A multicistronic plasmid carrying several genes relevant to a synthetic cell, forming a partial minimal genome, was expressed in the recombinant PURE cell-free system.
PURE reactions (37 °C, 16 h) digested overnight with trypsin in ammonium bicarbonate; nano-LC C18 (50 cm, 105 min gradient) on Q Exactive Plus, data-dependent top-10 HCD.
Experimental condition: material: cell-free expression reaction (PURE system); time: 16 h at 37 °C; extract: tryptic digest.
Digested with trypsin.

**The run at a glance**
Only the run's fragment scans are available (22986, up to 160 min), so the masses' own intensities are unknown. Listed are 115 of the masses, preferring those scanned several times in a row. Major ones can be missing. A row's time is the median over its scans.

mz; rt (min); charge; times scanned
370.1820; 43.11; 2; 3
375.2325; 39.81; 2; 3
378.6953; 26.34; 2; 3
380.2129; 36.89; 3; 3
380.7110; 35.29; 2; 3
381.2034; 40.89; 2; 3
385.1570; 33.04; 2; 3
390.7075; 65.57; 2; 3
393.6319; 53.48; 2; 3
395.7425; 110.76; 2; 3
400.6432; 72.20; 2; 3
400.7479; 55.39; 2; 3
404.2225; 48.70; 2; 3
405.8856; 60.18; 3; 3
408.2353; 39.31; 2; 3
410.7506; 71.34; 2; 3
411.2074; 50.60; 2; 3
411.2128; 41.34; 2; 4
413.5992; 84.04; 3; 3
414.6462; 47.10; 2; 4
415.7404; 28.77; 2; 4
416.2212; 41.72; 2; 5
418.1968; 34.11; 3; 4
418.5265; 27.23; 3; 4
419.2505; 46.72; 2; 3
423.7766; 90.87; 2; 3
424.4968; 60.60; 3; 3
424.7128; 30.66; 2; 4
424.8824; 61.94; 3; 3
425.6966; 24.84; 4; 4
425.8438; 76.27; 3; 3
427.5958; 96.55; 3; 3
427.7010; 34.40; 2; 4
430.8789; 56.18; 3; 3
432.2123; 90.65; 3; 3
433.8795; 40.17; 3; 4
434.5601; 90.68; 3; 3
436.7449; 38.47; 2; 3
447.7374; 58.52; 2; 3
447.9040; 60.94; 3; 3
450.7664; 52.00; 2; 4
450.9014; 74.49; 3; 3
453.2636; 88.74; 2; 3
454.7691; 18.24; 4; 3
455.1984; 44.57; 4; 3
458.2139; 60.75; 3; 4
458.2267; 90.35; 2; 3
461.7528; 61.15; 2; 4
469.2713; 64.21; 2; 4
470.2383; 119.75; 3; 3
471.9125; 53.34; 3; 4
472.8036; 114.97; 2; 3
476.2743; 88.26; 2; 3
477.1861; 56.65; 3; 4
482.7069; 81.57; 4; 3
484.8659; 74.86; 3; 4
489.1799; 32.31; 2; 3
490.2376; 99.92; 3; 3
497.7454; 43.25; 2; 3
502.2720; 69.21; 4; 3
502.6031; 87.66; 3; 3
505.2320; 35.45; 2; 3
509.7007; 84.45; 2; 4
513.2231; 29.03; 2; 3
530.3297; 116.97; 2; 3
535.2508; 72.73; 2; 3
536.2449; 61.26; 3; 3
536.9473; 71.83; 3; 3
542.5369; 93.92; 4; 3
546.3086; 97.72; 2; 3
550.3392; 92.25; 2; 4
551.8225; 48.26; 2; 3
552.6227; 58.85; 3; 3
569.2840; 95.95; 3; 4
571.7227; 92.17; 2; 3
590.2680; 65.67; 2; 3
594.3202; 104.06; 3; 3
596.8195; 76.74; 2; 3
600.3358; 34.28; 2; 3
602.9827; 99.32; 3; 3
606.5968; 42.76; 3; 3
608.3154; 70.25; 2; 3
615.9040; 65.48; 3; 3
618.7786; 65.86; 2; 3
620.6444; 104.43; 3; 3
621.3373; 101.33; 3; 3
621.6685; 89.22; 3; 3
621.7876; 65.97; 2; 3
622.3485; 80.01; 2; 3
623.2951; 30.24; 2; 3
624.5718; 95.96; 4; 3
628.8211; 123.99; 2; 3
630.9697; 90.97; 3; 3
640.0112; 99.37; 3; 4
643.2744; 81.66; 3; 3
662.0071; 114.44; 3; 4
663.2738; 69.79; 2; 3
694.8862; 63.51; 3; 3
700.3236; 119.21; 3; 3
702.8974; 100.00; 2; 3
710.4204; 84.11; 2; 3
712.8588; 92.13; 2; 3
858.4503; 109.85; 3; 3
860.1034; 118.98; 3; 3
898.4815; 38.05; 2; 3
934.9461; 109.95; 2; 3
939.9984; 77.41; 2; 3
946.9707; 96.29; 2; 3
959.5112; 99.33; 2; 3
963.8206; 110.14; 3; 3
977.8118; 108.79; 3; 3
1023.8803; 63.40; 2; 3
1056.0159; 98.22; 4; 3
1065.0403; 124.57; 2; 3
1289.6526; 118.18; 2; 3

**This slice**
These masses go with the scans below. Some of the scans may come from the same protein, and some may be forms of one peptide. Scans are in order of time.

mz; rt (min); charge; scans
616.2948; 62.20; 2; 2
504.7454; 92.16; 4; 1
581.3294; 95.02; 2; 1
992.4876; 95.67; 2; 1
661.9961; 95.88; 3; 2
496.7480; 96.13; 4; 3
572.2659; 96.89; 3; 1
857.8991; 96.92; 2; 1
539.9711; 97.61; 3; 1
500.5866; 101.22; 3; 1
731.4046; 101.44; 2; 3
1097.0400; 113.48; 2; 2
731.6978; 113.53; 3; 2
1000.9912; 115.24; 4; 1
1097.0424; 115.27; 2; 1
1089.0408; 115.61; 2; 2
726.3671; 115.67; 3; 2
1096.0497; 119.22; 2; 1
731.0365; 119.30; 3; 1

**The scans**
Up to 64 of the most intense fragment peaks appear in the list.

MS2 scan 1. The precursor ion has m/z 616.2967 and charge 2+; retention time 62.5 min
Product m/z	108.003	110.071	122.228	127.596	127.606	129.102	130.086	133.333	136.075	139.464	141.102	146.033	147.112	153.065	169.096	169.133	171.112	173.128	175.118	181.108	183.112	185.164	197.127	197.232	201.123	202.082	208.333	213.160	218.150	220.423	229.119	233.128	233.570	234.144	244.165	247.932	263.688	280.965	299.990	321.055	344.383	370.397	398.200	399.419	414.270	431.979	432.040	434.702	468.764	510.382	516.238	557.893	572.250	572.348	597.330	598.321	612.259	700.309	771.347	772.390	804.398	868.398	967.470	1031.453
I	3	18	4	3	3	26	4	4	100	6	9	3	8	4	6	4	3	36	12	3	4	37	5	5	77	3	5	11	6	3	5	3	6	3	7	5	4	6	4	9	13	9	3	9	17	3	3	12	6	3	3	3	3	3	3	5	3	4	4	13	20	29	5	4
Shortlist:
* SLYPAQM[+15.9949]YSR (90%)
Protein: DNA polymerase (2, P03680, Bacillus phage phi29)
Peak identities:
imm(Y): 136.075
internal-PA-CO: 141.102
internal-PA: 169.096
a2: 173.128
y1: 175.118
b2-H2O: 183.112
b2: 201.123
y7++: 434.702
y8++: 516.238
y4: 572.250
y5: 700.309
y6: 771.347
y7-CH4SO: 804.398
y7: 868.398
y8: 1031.453

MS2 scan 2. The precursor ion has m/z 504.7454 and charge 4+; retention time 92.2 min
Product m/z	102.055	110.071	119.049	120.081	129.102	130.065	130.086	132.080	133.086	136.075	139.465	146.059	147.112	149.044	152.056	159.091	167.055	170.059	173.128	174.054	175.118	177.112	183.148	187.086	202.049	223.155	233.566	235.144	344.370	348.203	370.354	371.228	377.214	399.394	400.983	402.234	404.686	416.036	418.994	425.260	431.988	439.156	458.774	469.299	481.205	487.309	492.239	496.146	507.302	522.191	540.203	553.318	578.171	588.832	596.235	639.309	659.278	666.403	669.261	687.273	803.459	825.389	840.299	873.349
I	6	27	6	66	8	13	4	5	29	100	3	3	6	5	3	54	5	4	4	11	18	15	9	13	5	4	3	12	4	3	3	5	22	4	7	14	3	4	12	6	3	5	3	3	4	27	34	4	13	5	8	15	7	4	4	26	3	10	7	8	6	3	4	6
Shortlist:
* YVW[+31.9898]DEDYPLHIQHIR (85%)
Protein: DNA polymerase (2, P03680, Bacillus phage phi29)
Peak identities:
imm(E): 102.055
imm(H): 110.071
imm(Y): 136.075
imm(W): 159.091
y1: 175.118
a2: 235.144
internal-PLH: 348.203
y6++: 402.234
y3: 425.260
y7++: 458.774
b3: 481.205
y8++: 507.302
y4: 553.318
internal-W[+31.9898]DED: 578.171
y9++: 588.832
b4: 596.235
y5: 666.403
y6: 803.459
b6: 840.299

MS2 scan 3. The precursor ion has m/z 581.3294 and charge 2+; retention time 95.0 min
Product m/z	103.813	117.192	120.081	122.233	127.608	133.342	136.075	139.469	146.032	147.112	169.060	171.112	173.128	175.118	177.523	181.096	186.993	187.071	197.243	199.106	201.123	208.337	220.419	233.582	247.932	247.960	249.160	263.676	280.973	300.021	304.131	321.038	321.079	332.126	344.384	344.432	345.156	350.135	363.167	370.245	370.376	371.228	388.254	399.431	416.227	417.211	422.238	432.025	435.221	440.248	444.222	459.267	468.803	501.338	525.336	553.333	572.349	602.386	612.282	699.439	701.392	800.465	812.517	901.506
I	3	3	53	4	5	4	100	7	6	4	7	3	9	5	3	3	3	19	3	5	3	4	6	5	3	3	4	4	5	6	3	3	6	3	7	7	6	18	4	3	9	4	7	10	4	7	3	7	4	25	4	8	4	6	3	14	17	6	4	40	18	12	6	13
Shortlist:
* EGYIPTIQIK (99%)
Protein: DNA polymerase (2, P03680, Bacillus phage phi29)
Peak identities:
imm(Y): 136.075
y1: 147.112
b2-H2O: 169.060
b2: 187.071
b3-H2O: 332.126
b3: 350.135
y3-H2O: 370.245
y3-NH3: 371.228
y3: 388.254
internal-PTIQ: 440.248
y4: 501.338
internal-PTIQI: 553.333
y5: 602.386
y6: 699.439
y7: 812.517
Likely interfering peptide: GGFTVELNGIR, 2+, precursor 581.81. Ions: y1 175.118, b4 363.167, y4 459.267, y5 572.349, y6 701.392, y7 800.465, y8 901.506

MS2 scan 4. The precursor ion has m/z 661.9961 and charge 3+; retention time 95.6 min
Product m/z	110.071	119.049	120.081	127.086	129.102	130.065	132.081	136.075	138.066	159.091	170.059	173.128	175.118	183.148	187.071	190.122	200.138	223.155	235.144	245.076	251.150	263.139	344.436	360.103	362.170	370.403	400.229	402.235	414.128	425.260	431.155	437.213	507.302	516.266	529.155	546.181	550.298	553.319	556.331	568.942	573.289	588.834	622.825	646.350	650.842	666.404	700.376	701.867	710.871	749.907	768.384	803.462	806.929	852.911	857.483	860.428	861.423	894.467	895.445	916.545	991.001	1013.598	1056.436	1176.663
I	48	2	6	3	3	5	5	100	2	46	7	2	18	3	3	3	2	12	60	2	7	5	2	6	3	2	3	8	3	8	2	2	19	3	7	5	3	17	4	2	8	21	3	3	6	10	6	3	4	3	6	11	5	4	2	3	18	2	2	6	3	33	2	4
Against scan 2, this peptide measures about 31.99 Da lighter. The peaks in common include scan 2's y1, y3, y4, y5, y6, y6++, y8++ and y9++.
Shortlist:
* YVWDEDYPLHIQHIR (99%)
Protein: DNA polymerase (2, P03680, Bacillus phage phi29)
Peak identities:
imm(H): 110.071
imm(Y): 136.075
imm(W): 159.091
y1: 175.118
a2: 235.144
internal-DE: 245.076
b2: 263.139
internal-DED: 360.103
y6++: 402.235
y3: 425.260
internal-WDE: 431.155
y8++: 507.302
internal-HIQH: 516.266
internal-WDED: 546.181
y4: 553.319
y9++: 588.834
y10++: 646.350
y5: 666.404
y11-H2O++: 701.867
y11++: 710.871
y12++: 768.384
y6: 803.462
y13-NH3++: 852.911
y13++: 861.423
y7: 916.545
y8: 1013.598
y9: 1176.663
Likely interfering peptide: HLDALLSSGHNVVGVFTQPDRPAGR, 4+, precursor 661.60. Ions: b2 251.150, y4 400.229, b4 437.213, b5 550.298, y5 556.331, b9 894.467

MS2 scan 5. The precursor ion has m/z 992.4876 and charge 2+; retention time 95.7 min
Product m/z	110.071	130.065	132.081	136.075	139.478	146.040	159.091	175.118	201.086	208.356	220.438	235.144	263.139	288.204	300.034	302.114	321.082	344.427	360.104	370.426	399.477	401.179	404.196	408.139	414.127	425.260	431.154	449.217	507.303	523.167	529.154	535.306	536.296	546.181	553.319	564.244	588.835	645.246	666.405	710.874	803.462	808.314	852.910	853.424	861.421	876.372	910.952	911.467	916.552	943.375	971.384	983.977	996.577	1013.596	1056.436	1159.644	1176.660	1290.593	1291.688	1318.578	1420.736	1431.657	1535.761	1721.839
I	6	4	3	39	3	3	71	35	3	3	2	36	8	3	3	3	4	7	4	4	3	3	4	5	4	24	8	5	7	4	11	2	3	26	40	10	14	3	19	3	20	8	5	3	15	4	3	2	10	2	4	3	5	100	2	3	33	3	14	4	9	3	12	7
Same neutral mass as scan 4, in a different charge state and at about the same time. Shared peaks include that scan's y6, y7, y8, y8++, y9, y9++, y11++ and y13++.
Shortlist:
* YVWDEDYPLHIQHIR (99%)
Protein: DNA polymerase (2, P03680, Bacillus phage phi29)
Peak identities:
imm(H): 110.071
imm(Y): 136.075
imm(W): 159.091
y1: 175.118
a2: 235.144
b2: 263.139
y2: 288.204
internal-WD: 302.114
internal-DED: 360.104
internal-VWD: 401.179
internal-EDY: 408.139
y3: 425.260
internal-WDE: 431.154
b3: 449.217
y8++: 507.303
internal-DEDY: 523.167
y4-H2O: 535.306
y4-NH3: 536.296
internal-WDED: 546.181
y4: 553.319
b4: 564.244
y9++: 588.835
y5: 666.405
y11++: 710.874
y6: 803.462
b6: 808.314
y13-NH3++: 852.910
y13++: 861.421
y14++: 910.952
y7: 916.552
b7: 971.384
prec-NH3++: 983.977
y8-NH3: 996.577
y8: 1013.596
y9-NH3: 1159.644
y9: 1176.660
y10: 1291.688
b10: 1318.578
y11: 1420.736
b11: 1431.657
y12: 1535.761
y13: 1721.839

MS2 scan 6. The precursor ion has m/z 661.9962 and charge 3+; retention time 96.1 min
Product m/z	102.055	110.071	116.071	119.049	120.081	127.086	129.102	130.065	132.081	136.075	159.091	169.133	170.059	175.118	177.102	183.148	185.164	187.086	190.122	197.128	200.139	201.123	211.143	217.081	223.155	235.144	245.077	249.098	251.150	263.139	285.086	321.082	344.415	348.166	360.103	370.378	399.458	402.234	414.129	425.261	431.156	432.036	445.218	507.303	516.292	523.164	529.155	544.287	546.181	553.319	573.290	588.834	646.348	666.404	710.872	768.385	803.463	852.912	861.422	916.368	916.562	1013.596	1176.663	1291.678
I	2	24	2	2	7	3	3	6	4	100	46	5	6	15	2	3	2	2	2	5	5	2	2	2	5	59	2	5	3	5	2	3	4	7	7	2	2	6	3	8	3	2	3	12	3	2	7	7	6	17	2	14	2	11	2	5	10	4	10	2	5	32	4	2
Same precursor as scan 4. The peaks in common include scan 4's y8, y8++, y9, y9++, y10++, y11++, y12++ and y13++.
Shortlist:
* YVWDEDYPLHIQHIR (99%)
Protein: DNA polymerase (2, P03680, Bacillus phage phi29)
Peak identities:
imm(E): 102.055
imm(H): 110.071
imm(Y): 136.075
imm(W): 159.091
y1: 175.118
internal-PL-CO: 183.148
internal-PL: 211.143
internal-DE-CO: 217.081
internal-LH-CO: 223.155
a2: 235.144
internal-DE: 245.077
internal-LH: 251.150
b2: 263.139
internal-DED: 360.103
y6++: 402.234
y3: 425.261
internal-WDE: 431.156
y8++: 507.303
internal-DEDY: 523.164
internal-WDED: 546.181
y4: 553.319
y9++: 588.834
y10++: 646.348
y5: 666.404
y11++: 710.872
y12++: 768.385
y6: 803.463
y13-NH3++: 852.912
y13++: 861.422
y8: 1013.596
y9: 1176.663
y10: 1291.678

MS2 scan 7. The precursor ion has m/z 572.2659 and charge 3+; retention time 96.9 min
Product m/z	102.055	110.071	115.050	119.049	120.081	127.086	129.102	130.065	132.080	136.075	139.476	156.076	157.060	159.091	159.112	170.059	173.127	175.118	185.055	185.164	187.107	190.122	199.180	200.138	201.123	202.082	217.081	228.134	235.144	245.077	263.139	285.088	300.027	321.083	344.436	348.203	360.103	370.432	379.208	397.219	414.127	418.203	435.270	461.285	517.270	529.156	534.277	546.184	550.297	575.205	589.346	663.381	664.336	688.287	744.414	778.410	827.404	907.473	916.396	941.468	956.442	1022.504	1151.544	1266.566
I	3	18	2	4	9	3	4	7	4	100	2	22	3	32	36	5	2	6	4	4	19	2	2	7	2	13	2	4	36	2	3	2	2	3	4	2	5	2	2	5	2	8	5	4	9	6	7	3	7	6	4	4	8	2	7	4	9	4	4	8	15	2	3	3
Compared with scan 5, the neutral mass is about 269.18 Da lighter. Recurring here: that scan's b2. Shifted by that mass: that scan's y3 to 156.076 (y1 here), y5 to 397.219 (y3 here), y6 to 534.277 (y4 here), y8 to 744.414 (y6 here), y9 to 907.473 (y7 here).
Shortlist:
* YVWDEDYPLHIQH (98%)
Protein: DNA polymerase (2, P03680, Bacillus phage phi29)
Peak identities:
imm(E): 102.055
imm(H): 110.071
imm(Y): 136.075
y1: 156.076
imm(W): 159.091
internal-DE-CO: 217.081
a2: 235.144
internal-DE: 245.077
b2: 263.139
internal-PLH: 348.203
internal-DED: 360.103
y3-H2O: 379.208
y3: 397.219
internal-PLHI: 461.285
y4: 534.277
internal-WDED: 546.184
internal-PLHIQ: 589.346
y6: 744.414
y7: 907.473
y8: 1022.504
y9: 1151.544
y10: 1266.566

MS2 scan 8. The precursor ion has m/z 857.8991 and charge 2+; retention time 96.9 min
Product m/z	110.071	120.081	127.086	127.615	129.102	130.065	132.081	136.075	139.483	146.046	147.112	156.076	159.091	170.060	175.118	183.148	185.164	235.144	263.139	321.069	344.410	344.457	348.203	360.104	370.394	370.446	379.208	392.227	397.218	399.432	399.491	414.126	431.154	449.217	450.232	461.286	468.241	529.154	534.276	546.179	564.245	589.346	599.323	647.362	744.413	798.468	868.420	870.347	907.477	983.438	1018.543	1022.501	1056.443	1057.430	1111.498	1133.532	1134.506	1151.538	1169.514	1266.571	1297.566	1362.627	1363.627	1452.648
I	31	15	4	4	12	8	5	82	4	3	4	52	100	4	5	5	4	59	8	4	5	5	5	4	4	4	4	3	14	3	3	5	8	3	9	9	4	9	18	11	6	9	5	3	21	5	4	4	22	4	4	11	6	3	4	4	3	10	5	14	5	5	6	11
Same neutral mass as scan 7, at another charge and at about the same time. The peaks in common include that scan's y1, y3, y4, y6, y7, y8, y9 and y10.
Shortlist:
* YVWDEDYPLHIQH (99%)
Protein: DNA polymerase (2, P03680, Bacillus phage phi29)
Peak identities:
imm(H): 110.071
imm(Y): 136.075
y1: 156.076
imm(W): 159.091
a2: 235.144
b2: 263.139
internal-PLH: 348.203
internal-DED: 360.104
y3-H2O: 379.208
y3: 397.218
internal-WDE: 431.154
b3: 449.217
internal-PLHI: 461.286
y4: 534.276
internal-WDED: 546.179
b4: 564.245
internal-PLHIQ: 589.346
y5: 647.362
y6: 744.413
y7: 907.477
y8: 1022.501
y9-H2O: 1133.532
y9: 1151.538
y10: 1266.571
y11: 1452.648

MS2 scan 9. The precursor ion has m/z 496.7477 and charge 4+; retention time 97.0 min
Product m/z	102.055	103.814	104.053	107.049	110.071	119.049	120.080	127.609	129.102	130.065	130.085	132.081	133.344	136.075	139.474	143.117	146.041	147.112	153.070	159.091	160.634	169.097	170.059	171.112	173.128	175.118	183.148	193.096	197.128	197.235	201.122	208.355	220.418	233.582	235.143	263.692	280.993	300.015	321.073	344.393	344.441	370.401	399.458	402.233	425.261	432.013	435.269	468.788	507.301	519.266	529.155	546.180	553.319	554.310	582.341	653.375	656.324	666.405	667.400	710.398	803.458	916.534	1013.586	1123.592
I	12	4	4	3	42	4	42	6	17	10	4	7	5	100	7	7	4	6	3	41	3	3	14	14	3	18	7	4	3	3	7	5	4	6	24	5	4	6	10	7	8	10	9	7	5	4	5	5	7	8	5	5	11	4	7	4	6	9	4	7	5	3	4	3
The same neutral mass as scan 5, at another charge. Shared peaks include scan 5's y1, y3, y4, y5, y6, y7, y8 and y8++.
Shortlist:
* YVWDEDYPLHIQHIR (99%)
Protein: DNA polymerase (2, P03680, Bacillus phage phi29)
Peak identities:
imm(E): 102.055
imm(H): 110.071
imm(Y): 136.075
imm(W): 159.091
y1: 175.118
a2: 235.143
y6++: 402.233
y3: 425.261
y8++: 507.301
internal-WDED: 546.180
y4: 553.319
y5: 666.405
y6: 803.458
y7: 916.534
y8: 1013.586

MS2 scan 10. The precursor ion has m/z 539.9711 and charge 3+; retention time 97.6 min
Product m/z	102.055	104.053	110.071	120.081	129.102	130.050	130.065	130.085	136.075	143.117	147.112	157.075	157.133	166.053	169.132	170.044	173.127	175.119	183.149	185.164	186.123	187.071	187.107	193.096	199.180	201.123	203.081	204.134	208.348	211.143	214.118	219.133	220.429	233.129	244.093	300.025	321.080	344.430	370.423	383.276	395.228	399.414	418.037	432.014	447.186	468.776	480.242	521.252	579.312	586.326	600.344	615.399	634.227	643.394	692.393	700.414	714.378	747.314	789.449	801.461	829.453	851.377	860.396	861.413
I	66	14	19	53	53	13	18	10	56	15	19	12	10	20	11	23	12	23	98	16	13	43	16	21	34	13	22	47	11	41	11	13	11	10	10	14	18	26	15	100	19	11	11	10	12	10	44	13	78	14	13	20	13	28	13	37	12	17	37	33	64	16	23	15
Shortlist:
* RLLPYGEPIVFEGK (99%)
Protein: DNA polymerase (2, P03680, Bacillus phage phi29)
Peak identities:
imm(E): 102.055
imm(F): 120.081
y1-H2O: 129.102
y1-NH3: 130.085
imm(Y): 136.075
y1: 147.112
y2-H2O: 186.123
y2-NH3: 187.107
y2: 204.134
b3: 383.276
y7++: 395.228
internal-PYGE: 447.186
y4: 480.242
y5: 579.312
internal-PIVFE: 586.326
a5: 615.399
b5: 643.394
y6: 692.393
b6: 700.414
y7: 789.449
a7: 801.461
b7: 829.453

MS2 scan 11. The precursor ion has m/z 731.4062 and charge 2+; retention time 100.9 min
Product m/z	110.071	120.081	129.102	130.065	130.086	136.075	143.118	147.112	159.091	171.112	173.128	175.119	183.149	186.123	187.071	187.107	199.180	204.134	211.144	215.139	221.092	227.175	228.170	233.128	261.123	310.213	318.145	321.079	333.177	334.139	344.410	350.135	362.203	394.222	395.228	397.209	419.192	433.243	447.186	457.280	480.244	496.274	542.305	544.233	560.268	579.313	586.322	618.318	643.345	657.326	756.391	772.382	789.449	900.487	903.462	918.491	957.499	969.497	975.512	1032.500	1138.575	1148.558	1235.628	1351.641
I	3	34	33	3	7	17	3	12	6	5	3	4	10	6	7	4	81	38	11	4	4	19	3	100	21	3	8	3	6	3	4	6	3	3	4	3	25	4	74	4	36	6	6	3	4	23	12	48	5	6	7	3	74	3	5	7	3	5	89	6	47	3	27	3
Against scan 10, this peptide measures about 156.09 Da lighter. Shared peaks include scan 10's y1, y2, y4, y5, y7 and y7++. Shifted by that mass: scan 10's b3 to 227.175 (b2 here).
Shortlist:
* LLPYGEPIVFEGK (99%)
Protein: DNA polymerase (2, P03680, Bacillus phage phi29)
Peak identities:
imm(F): 120.081
y1-H2O: 129.102
y1-NH3: 130.086
imm(Y): 136.075
y1: 147.112
internal-LP-CO: 183.149
y2-H2O: 186.123
internal-GE: 187.071
y2-NH3: 187.107
a2: 199.180
y2: 204.134
internal-LP: 211.144
internal-YG: 221.092
b2: 227.175
internal-PY-CO: 233.128
internal-PY: 261.123
internal-PIV: 310.213
internal-PYG: 318.145
y3: 333.177
internal-FEG: 334.139
internal-YGE: 350.135
y7++: 395.228
internal-GEPI: 397.209
internal-PYGE: 447.186
internal-PIVF: 457.280
y4: 480.244
y5: 579.313
internal-PIVFE: 586.322
y11++: 618.318
internal-PIVFEG: 643.345
internal-PYGEPI: 657.326
y7: 789.449
y8-H2O: 900.487
y8: 918.491
y9-H2O: 957.499
y9: 975.512
y10: 1138.575
y11: 1235.628

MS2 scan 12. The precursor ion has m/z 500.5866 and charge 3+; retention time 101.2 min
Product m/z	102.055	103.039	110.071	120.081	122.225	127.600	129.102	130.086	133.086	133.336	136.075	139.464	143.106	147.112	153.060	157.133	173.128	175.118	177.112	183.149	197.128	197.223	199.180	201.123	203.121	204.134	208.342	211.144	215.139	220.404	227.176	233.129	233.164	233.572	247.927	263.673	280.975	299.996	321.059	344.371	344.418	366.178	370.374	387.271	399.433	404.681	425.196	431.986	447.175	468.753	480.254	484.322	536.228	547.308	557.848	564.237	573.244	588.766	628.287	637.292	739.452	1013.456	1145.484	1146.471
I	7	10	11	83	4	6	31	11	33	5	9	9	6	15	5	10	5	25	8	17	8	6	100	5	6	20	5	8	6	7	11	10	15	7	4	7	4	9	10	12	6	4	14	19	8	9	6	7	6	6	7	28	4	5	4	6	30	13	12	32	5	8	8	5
Relative to scan 11, this peptide measures about 37.94 Da heavier. Recurring here: that scan's b2, y1, y2 and y4. Shifted by that mass, divided by the ion's charge: scan 11's y9 to 1013.456, y11++ to 637.292.
Shortlist:
* LLPYGEPIVFEGK with a calcium ion in place of two protons (+37.947 Da); the site is not settled (90%)
Protein: DNA polymerase (2, P03680, Bacillus phage phi29)
Peak identities:
imm(E): 102.055
imm(F): 120.081
y1-H2O: 129.102
y1-NH3: 130.086
imm(Y): 136.075
y1: 147.112
a2: 199.180
y2: 204.134
b2: 227.176
y11+++: 425.196
y4: 480.254
y10++: 588.766
y11-H2O++: 628.287
y11++: 637.292
y9: 1013.456

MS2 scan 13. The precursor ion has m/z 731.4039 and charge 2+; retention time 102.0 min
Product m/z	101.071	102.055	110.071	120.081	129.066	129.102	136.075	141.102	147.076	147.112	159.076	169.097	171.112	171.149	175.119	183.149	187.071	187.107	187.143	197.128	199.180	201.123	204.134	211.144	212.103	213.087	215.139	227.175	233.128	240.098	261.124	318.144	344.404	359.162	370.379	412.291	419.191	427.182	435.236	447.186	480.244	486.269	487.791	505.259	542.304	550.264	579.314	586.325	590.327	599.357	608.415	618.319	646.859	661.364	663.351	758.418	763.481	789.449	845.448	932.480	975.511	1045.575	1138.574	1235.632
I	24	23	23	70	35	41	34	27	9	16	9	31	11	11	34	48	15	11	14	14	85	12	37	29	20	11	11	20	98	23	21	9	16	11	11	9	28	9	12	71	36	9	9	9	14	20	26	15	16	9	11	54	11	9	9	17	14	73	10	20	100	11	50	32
The same precursor as scan 11. Recurring here: scan 11's y2, y4, y5, y7, y9, y10, y11 and y11++.
Shortlist:
* LLPYGEPIVFEGK (99%)
Protein: DNA polymerase (2, P03680, Bacillus phage phi29)
Peak identities:
imm(E): 102.055
imm(F): 120.081
y1-H2O: 129.102
imm(Y): 136.075
y1: 147.112
y2-NH3: 187.107
a2: 199.180
y2: 204.134
b2: 227.175
internal-PYG: 318.144
internal-PYGE: 447.186
y4: 480.244
y5: 579.314
internal-PIVFE: 586.325
y11++: 618.319
y7: 789.449
y9: 975.511
y10: 1138.574
y11: 1235.632

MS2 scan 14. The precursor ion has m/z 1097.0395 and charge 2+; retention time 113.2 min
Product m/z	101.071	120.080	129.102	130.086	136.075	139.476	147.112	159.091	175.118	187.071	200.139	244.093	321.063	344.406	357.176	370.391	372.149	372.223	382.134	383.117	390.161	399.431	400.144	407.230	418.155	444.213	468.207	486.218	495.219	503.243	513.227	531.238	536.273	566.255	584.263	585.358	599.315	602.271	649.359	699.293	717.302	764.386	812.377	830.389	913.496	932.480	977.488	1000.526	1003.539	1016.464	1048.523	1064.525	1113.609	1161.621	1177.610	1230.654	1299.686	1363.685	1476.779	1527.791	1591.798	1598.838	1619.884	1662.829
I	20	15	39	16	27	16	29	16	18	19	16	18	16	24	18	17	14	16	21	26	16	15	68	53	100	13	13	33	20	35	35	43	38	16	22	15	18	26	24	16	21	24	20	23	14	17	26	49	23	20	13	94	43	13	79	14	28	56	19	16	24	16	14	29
Shortlist:
* SSGGEIADLWLSNVDLELM[+15.9949]K (99%)
Protein: DNA polymerase (2, P03680, Bacillus phage phi29)
Peak identities:
y1-H2O: 129.102
y1-NH3: 130.086
y1: 147.112
imm(W): 159.091
internal-GE: 187.071
internal-GGE: 244.093
internal-GGEI: 357.176
a5: 390.161
b5-H2O: 400.144
y3: 407.230
b5: 418.155
a6: 503.243
b6-H2O: 513.227
b6: 531.238
y4: 536.273
b7-H2O: 584.263
y5-CH4SO: 585.358
b7: 602.271
y5: 649.359
b8-H2O: 699.293
b8: 717.302
y6: 764.386
b9-H2O: 812.377
b9: 830.389
y8-CH4SO: 913.496
y8: 977.488
y9-CH4SO: 1000.526
b10: 1016.464
y9: 1064.525
y10-CH4SO: 1113.609
y10: 1177.610
y11-CH4SO: 1299.686
y11: 1363.685
y12: 1476.779
y13-CH4SO: 1527.791
y13: 1591.798
y14-CH4SO: 1598.838
y14: 1662.829

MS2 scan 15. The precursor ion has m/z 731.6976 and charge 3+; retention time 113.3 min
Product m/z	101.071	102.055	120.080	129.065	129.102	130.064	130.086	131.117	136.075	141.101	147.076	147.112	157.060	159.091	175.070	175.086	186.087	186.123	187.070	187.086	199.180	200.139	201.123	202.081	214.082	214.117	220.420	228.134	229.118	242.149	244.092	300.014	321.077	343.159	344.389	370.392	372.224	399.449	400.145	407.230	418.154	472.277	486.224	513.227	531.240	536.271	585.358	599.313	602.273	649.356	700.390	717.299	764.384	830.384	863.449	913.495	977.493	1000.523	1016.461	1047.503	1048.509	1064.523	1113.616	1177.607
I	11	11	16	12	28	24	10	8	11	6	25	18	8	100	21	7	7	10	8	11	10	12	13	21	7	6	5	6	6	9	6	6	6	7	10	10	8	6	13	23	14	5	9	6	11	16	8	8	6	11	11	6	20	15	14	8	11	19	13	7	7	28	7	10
Same neutral mass as scan 14, in a different charge state and at about the same time. Recurring here: scan 14's y1, y3, y4, y5, y6, y8, y9 and y10.
Shortlist:
* SSGGEIADLWLSNVDLELM[+15.9949]K (99%)
Protein: DNA polymerase (2, P03680, Bacillus phage phi29)
Peak identities:
imm(E): 102.055
y1-H2O: 129.102
y1-NH3: 130.086
a2: 147.076
y1: 147.112
b2-H2O: 157.060
imm(W): 159.091
b2: 175.070
internal-NV-CO: 186.123
internal-GE: 187.070
internal-LS: 201.123
internal-SN: 202.081
b3-H2O: 214.082
internal-NV: 214.117
internal-DL: 229.118
internal-GGE: 244.092
b5-H2O: 400.145
y3: 407.230
b5: 418.154
y4-CH4SO: 472.277
b6-H2O: 513.227
b6: 531.240
y4: 536.271
y5-CH4SO: 585.358
b7: 602.273
y5: 649.356
b8: 717.299
y6: 764.384
b9: 830.384
y7: 863.449
y8-CH4SO: 913.495
y8: 977.493
y9-CH4SO: 1000.523
b10: 1016.461
y9-NH3: 1047.503
y9-NH3 isotope: 1048.509
y9: 1064.523
y10-CH4SO: 1113.616
y10: 1177.607

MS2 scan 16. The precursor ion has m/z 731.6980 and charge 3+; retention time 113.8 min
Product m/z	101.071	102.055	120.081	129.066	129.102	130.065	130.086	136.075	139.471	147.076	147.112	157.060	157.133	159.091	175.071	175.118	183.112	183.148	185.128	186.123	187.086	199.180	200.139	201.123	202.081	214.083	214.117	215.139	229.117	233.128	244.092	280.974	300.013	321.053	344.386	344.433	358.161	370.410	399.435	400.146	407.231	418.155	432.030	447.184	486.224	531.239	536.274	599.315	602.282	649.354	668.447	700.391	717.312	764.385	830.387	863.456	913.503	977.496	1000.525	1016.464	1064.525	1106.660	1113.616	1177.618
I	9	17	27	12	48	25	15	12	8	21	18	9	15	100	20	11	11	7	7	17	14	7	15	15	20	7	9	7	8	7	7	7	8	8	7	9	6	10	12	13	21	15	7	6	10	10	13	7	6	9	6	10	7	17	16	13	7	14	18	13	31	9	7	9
The same precursor as scan 15. The peaks in common include that scan's y3, y4, y5, y6, y7, y8, y9 and y10.
Shortlist:
* SSGGEIADLWLSNVDLELM[+15.9949]K (99%)
Protein: DNA polymerase (2, P03680, Bacillus phage phi29)
Peak identities:
imm(E): 102.055
y1-H2O: 129.102
y1-NH3: 130.086
a2: 147.076
y1: 147.112
b2-H2O: 157.060
internal-IA-CO: 157.133
imm(W): 159.091
b2: 175.071
internal-LS-H2O: 183.112
internal-IA: 185.128
internal-NV-CO: 186.123
internal-LS: 201.123
internal-SN: 202.081
b3-H2O: 214.083
internal-NV: 214.117
internal-DL: 229.117
internal-GGE: 244.092
internal-DLE: 358.161
b5-H2O: 400.146
y3: 407.231
b5: 418.155
b6: 531.239
y4: 536.274
b7: 602.282
y5: 649.354
y6-CH4SO: 700.391
b8: 717.312
y6: 764.385
b9: 830.387
y7: 863.456
y8-CH4SO: 913.503
y8: 977.496
y9-CH4SO: 1000.525
b10: 1016.464
y9: 1064.525
y10-CH4SO: 1113.616
y10: 1177.618

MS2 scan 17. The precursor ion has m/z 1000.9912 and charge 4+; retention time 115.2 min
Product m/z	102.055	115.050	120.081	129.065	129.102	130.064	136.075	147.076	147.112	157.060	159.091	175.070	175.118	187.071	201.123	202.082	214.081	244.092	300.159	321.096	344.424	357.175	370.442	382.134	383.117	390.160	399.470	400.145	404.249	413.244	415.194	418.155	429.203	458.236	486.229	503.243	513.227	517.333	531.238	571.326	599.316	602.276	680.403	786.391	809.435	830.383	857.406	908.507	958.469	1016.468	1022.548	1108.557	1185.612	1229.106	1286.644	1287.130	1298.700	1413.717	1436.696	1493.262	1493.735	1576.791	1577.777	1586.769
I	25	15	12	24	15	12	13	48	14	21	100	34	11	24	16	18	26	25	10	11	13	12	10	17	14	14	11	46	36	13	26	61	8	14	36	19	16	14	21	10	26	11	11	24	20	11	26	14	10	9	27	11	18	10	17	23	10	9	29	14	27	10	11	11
Compared with scan 16, this peptide measures about 1807.86 Da heavier. The peaks in common include that scan's b2, b5, b6, b7, b9, b10 and y1.
Shortlist:
* SSGGEIADLWLSNVDLELMKEHYDLYNVEYISGLK (99%)
Protein: DNA polymerase (2, P03680, Bacillus phage phi29)
Peak identities:
imm(E): 102.055
internal-GG: 115.050
y1-H2O: 129.102
imm(Y): 136.075
a2: 147.076
y1: 147.112
b2-H2O: 157.060
imm(W): 159.091
b2: 175.070
internal-GE: 187.071
internal-LS: 201.123
internal-SN: 202.082
b3-H2O: 214.081
internal-GGE: 244.092
internal-GGEI: 357.175
a5: 390.160
b5-H2O: 400.145
y4: 404.249
internal-DLW: 415.194
b5: 418.155
a6: 503.243
b6-H2O: 513.227
y5: 517.333
b6: 531.238
b7: 602.276
y6: 680.403
y7: 809.435
b9: 830.383
y8: 908.507
b10: 1016.468
y9: 1022.548
y10: 1185.612
y20++: 1229.106
y21++: 1286.644
y11: 1298.700
y12: 1413.717
y24++: 1436.696
y25++: 1493.262
y13: 1576.791
y26-NH3++: 1577.777

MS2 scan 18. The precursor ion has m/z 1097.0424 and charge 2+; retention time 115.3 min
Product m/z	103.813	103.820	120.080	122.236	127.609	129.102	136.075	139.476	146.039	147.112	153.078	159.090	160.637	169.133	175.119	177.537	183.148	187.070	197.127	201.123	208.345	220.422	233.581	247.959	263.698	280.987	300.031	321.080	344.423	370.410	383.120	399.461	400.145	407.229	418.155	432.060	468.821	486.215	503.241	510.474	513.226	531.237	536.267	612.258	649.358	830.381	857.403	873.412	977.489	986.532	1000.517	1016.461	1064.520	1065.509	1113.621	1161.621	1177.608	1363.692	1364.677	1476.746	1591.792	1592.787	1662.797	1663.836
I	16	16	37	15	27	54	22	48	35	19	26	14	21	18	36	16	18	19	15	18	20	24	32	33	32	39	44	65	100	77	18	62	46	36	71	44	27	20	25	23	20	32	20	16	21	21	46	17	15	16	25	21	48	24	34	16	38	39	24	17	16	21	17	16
Same neutral mass as scan 15, in a different charge state, but 2 min later. The peaks in common include scan 15's b10, y1, y3, y4, y5, y8, y9 and y10.
Shortlist:
* SSGGEIADLWLSNVDLELM[+15.9949]K (99%)
Protein: DNA polymerase (2, P03680, Bacillus phage phi29)
Peak identities:
y1-H2O: 129.102
y1: 147.112
imm(W): 159.090
b5-H2O: 400.145
y3: 407.229
b5: 418.155
a6: 503.241
b6-H2O: 513.226
b6: 531.237
y4: 536.267
y5: 649.358
b9: 830.381
y8: 977.489
y9-CH4SO: 1000.517
b10: 1016.461
y9: 1064.520
y10: 1177.608
y11: 1363.692
y13: 1591.792
y13 isotope: 1592.787

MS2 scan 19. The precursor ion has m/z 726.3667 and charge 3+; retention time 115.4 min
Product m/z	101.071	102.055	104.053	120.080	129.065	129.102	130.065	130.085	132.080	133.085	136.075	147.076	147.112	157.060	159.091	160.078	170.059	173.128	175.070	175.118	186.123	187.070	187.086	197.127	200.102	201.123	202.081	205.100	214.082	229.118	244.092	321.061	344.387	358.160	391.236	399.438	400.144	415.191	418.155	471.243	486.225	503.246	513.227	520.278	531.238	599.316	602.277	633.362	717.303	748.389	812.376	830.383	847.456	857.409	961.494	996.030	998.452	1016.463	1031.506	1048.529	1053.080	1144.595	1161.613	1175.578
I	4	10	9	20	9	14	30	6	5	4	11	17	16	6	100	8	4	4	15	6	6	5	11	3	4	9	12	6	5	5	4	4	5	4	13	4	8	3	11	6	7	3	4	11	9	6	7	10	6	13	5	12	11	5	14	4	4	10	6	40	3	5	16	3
Against scan 14, this peptide measures about 15.99 Da lighter. Recurring here: that scan's b5, b6, b7, b8, b9, b10 and y1. Moved by the same mass: scan 14's y3 to 391.236, y4 to 520.278, y5 to 633.362, y6 to 748.389, y8 to 961.494.
Shortlist:
* SSGGEIADLWLSNVDLELMK (99%)
Protein: DNA polymerase (2, P03680, Bacillus phage phi29)
Peak identities:
imm(E): 102.055
imm(M): 104.053
y1-H2O: 129.102
y1-NH3: 130.085
a2: 147.076
y1: 147.112
b2-H2O: 157.060
imm(W): 159.091
internal-LS-CO: 173.128
b2: 175.070
internal-GE: 187.070
internal-LS: 201.123
internal-SN: 202.081
b3-H2O: 214.082
internal-DL: 229.118
internal-GGE: 244.092
internal-DLE: 358.160
y3: 391.236
b5-H2O: 400.144
b5: 418.155
internal-DLEL: 471.243
y4-NH3: 503.246
b6-H2O: 513.227
y4: 520.278
b6: 531.238
b7: 602.277
y5: 633.362
b8: 717.303
y6: 748.389
b9-H2O: 812.376
b9: 830.383
y7: 847.456
y8: 961.494
b10-H2O: 998.452
b10: 1016.463
y9-NH3: 1031.506
y9: 1048.529
y10-NH3: 1144.595
y10: 1161.613

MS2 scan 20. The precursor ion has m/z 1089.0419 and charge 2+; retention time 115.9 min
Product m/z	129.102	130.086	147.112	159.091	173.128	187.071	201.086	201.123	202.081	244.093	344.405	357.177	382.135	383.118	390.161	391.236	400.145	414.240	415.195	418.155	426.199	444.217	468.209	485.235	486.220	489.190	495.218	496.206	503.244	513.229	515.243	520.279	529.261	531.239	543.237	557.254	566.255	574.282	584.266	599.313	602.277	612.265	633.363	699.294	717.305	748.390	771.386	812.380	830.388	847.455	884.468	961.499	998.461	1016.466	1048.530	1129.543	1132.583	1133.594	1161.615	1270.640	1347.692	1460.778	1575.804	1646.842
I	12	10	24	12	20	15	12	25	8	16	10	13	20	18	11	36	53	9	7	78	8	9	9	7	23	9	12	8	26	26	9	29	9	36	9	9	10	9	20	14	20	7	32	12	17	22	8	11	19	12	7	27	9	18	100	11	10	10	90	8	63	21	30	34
The same neutral mass as scan 19, in a different charge state and at about the same time. Recurring here: that scan's y3, y4, y5, y6, y7, y8, y9 and y10.
Shortlist:
* SSGGEIADLWLSNVDLELMK (99%)
Protein: DNA polymerase (2, P03680, Bacillus phage phi29)
Peak identities:
y1-H2O: 129.102
y1-NH3: 130.086
y1: 147.112
imm(W): 159.091
internal-LS-CO: 173.128
internal-GE: 187.071
internal-LS: 201.123
internal-SN: 202.081
internal-GGE: 244.093
internal-GGEI: 357.177
a5: 390.161
y3: 391.236
b5-H2O: 400.145
internal-DLW: 415.195
b5: 418.155
a6: 503.244
b6-H2O: 513.229
y4: 520.279
b6: 531.239
a7: 574.282
b7-H2O: 584.266
b7: 602.277
y5: 633.363
b8-H2O: 699.294
b8: 717.305
y6: 748.390
b9-H2O: 812.380
b9: 830.388
y7: 847.455
y8: 961.499
b10-H2O: 998.461
b10: 1016.466
y9: 1048.530
b11: 1129.543
y10: 1161.615
y11: 1347.692
y12: 1460.778
y13: 1575.804
y14: 1646.842

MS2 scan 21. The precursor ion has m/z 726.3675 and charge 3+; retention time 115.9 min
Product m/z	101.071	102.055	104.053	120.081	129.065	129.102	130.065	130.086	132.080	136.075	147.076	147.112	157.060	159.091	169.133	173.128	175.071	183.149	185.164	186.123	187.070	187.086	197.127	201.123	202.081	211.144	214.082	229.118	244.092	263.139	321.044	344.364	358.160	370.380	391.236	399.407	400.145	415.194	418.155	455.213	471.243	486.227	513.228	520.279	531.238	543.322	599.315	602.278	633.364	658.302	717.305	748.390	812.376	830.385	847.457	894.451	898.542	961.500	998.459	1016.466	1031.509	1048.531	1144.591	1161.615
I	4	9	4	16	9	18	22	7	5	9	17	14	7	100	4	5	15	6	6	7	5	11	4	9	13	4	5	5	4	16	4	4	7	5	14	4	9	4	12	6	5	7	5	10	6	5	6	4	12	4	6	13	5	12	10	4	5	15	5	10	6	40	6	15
Same precursor as scan 19. The peaks in common include that scan's y3, y4, y5, y6, y7, y8, y9 and y10.
Shortlist:
* SSGGEIADLWLSNVDLELMK (99%)
Protein: DNA polymerase (2, P03680, Bacillus phage phi29)
Peak identities:
imm(E): 102.055
imm(M): 104.053
y1-H2O: 129.102
y1-NH3: 130.086
a2: 147.076
y1: 147.112
b2-H2O: 157.060
imm(W): 159.091
internal-LS-CO: 173.128
b2: 175.071
internal-GE: 187.070
internal-LS: 201.123
internal-SN: 202.081
b3-H2O: 214.082
internal-DL: 229.118
internal-GGE: 244.092
internal-DLE: 358.160
y3: 391.236
b5-H2O: 400.145
internal-DLW: 415.194
b5: 418.155
internal-DLEL: 471.243
b6-H2O: 513.228
y4: 520.279
b6: 531.238
b7: 602.278
y5: 633.364
b8: 717.305
y6: 748.390
b9-H2O: 812.376
b9: 830.385
y7: 847.457
y8: 961.500
b10-H2O: 998.459
b10: 1016.466
y9-NH3: 1031.509
y9: 1048.531
y10-NH3: 1144.591
y10: 1161.615

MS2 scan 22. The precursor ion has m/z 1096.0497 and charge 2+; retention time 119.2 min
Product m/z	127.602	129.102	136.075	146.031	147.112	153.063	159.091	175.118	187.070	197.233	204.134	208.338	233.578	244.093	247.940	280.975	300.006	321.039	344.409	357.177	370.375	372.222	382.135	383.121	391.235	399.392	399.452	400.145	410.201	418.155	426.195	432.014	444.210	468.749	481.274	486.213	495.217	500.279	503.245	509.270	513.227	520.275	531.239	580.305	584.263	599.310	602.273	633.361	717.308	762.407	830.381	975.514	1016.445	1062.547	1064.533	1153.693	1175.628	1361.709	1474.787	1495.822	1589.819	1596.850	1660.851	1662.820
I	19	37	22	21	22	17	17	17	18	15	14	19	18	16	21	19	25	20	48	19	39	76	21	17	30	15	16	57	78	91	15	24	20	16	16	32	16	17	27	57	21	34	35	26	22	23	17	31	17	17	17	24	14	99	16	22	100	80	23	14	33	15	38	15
Shortlist: no confident match

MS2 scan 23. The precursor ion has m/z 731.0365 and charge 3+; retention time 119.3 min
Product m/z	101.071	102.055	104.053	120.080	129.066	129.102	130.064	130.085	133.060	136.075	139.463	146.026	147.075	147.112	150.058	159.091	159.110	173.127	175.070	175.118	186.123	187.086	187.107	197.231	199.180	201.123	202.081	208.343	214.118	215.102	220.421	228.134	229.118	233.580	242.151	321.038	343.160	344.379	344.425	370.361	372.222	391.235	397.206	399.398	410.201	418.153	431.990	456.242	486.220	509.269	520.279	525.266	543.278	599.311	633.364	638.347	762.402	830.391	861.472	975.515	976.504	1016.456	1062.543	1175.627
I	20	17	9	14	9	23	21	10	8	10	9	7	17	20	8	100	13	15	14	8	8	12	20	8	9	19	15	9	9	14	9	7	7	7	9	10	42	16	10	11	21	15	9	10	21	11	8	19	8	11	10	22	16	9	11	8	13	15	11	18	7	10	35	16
Shortlist: no peptide assigned

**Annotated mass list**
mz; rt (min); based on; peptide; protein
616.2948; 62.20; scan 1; SLYPAQM[+15.9949]YSR; DNA polymerase (P03680)
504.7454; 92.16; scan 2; YVW[+31.9898]DEDYPLHIQHIR; DNA polymerase (P03680)
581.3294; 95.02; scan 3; EGYIPTIQIK; DNA polymerase (P03680)
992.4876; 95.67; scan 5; YVWDEDYPLHIQHIR; DNA polymerase (P03680)
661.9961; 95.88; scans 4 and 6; YVWDEDYPLHIQHIR; DNA polymerase (P03680)
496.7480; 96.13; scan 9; YVWDEDYPLHIQHIR; DNA polymerase (P03680)
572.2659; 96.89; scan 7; YVWDEDYPLHIQH; DNA polymerase (P03680)
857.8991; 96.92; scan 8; YVWDEDYPLHIQH; DNA polymerase (P03680)
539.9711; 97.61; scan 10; RLLPYGEPIVFEGK; DNA polymerase (P03680)
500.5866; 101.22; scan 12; LLPYGEPIVFEGK + a calcium ion in place of two protons (+37.947 Da) (site open); DNA polymerase (P03680)
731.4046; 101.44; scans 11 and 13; LLPYGEPIVFEGK; DNA polymerase (P03680)
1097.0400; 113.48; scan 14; SSGGEIADLWLSNVDLELM[+15.9949]K; DNA polymerase (P03680)
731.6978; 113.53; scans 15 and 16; SSGGEIADLWLSNVDLELM[+15.9949]K; DNA polymerase (P03680)
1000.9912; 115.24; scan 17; SSGGEIADLWLSNVDLELMKEHYDLYNVEYISGLK; DNA polymerase (P03680)
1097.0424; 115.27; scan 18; SSGGEIADLWLSNVDLELM[+15.9949]K; DNA polymerase (P03680)
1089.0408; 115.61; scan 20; SSGGEIADLWLSNVDLELMK; DNA polymerase (P03680)
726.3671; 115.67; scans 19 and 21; SSGGEIADLWLSNVDLELMK; DNA polymerase (P03680)
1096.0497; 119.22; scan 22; unlabelled; -
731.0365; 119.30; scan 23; unlabelled; -

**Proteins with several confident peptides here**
- Scans 1, 2, 3, 4, 5, 6, 7, 8, 9, 10, 11, 12, 13, 14, 15, 16, 17, 18, 19, 20 and 21: 8 peptides of DNA polymerase (2, P03680, Bacillus phage phi29). These scans cover residues 252-289, 296-305 and 318-352 of its 575 residues.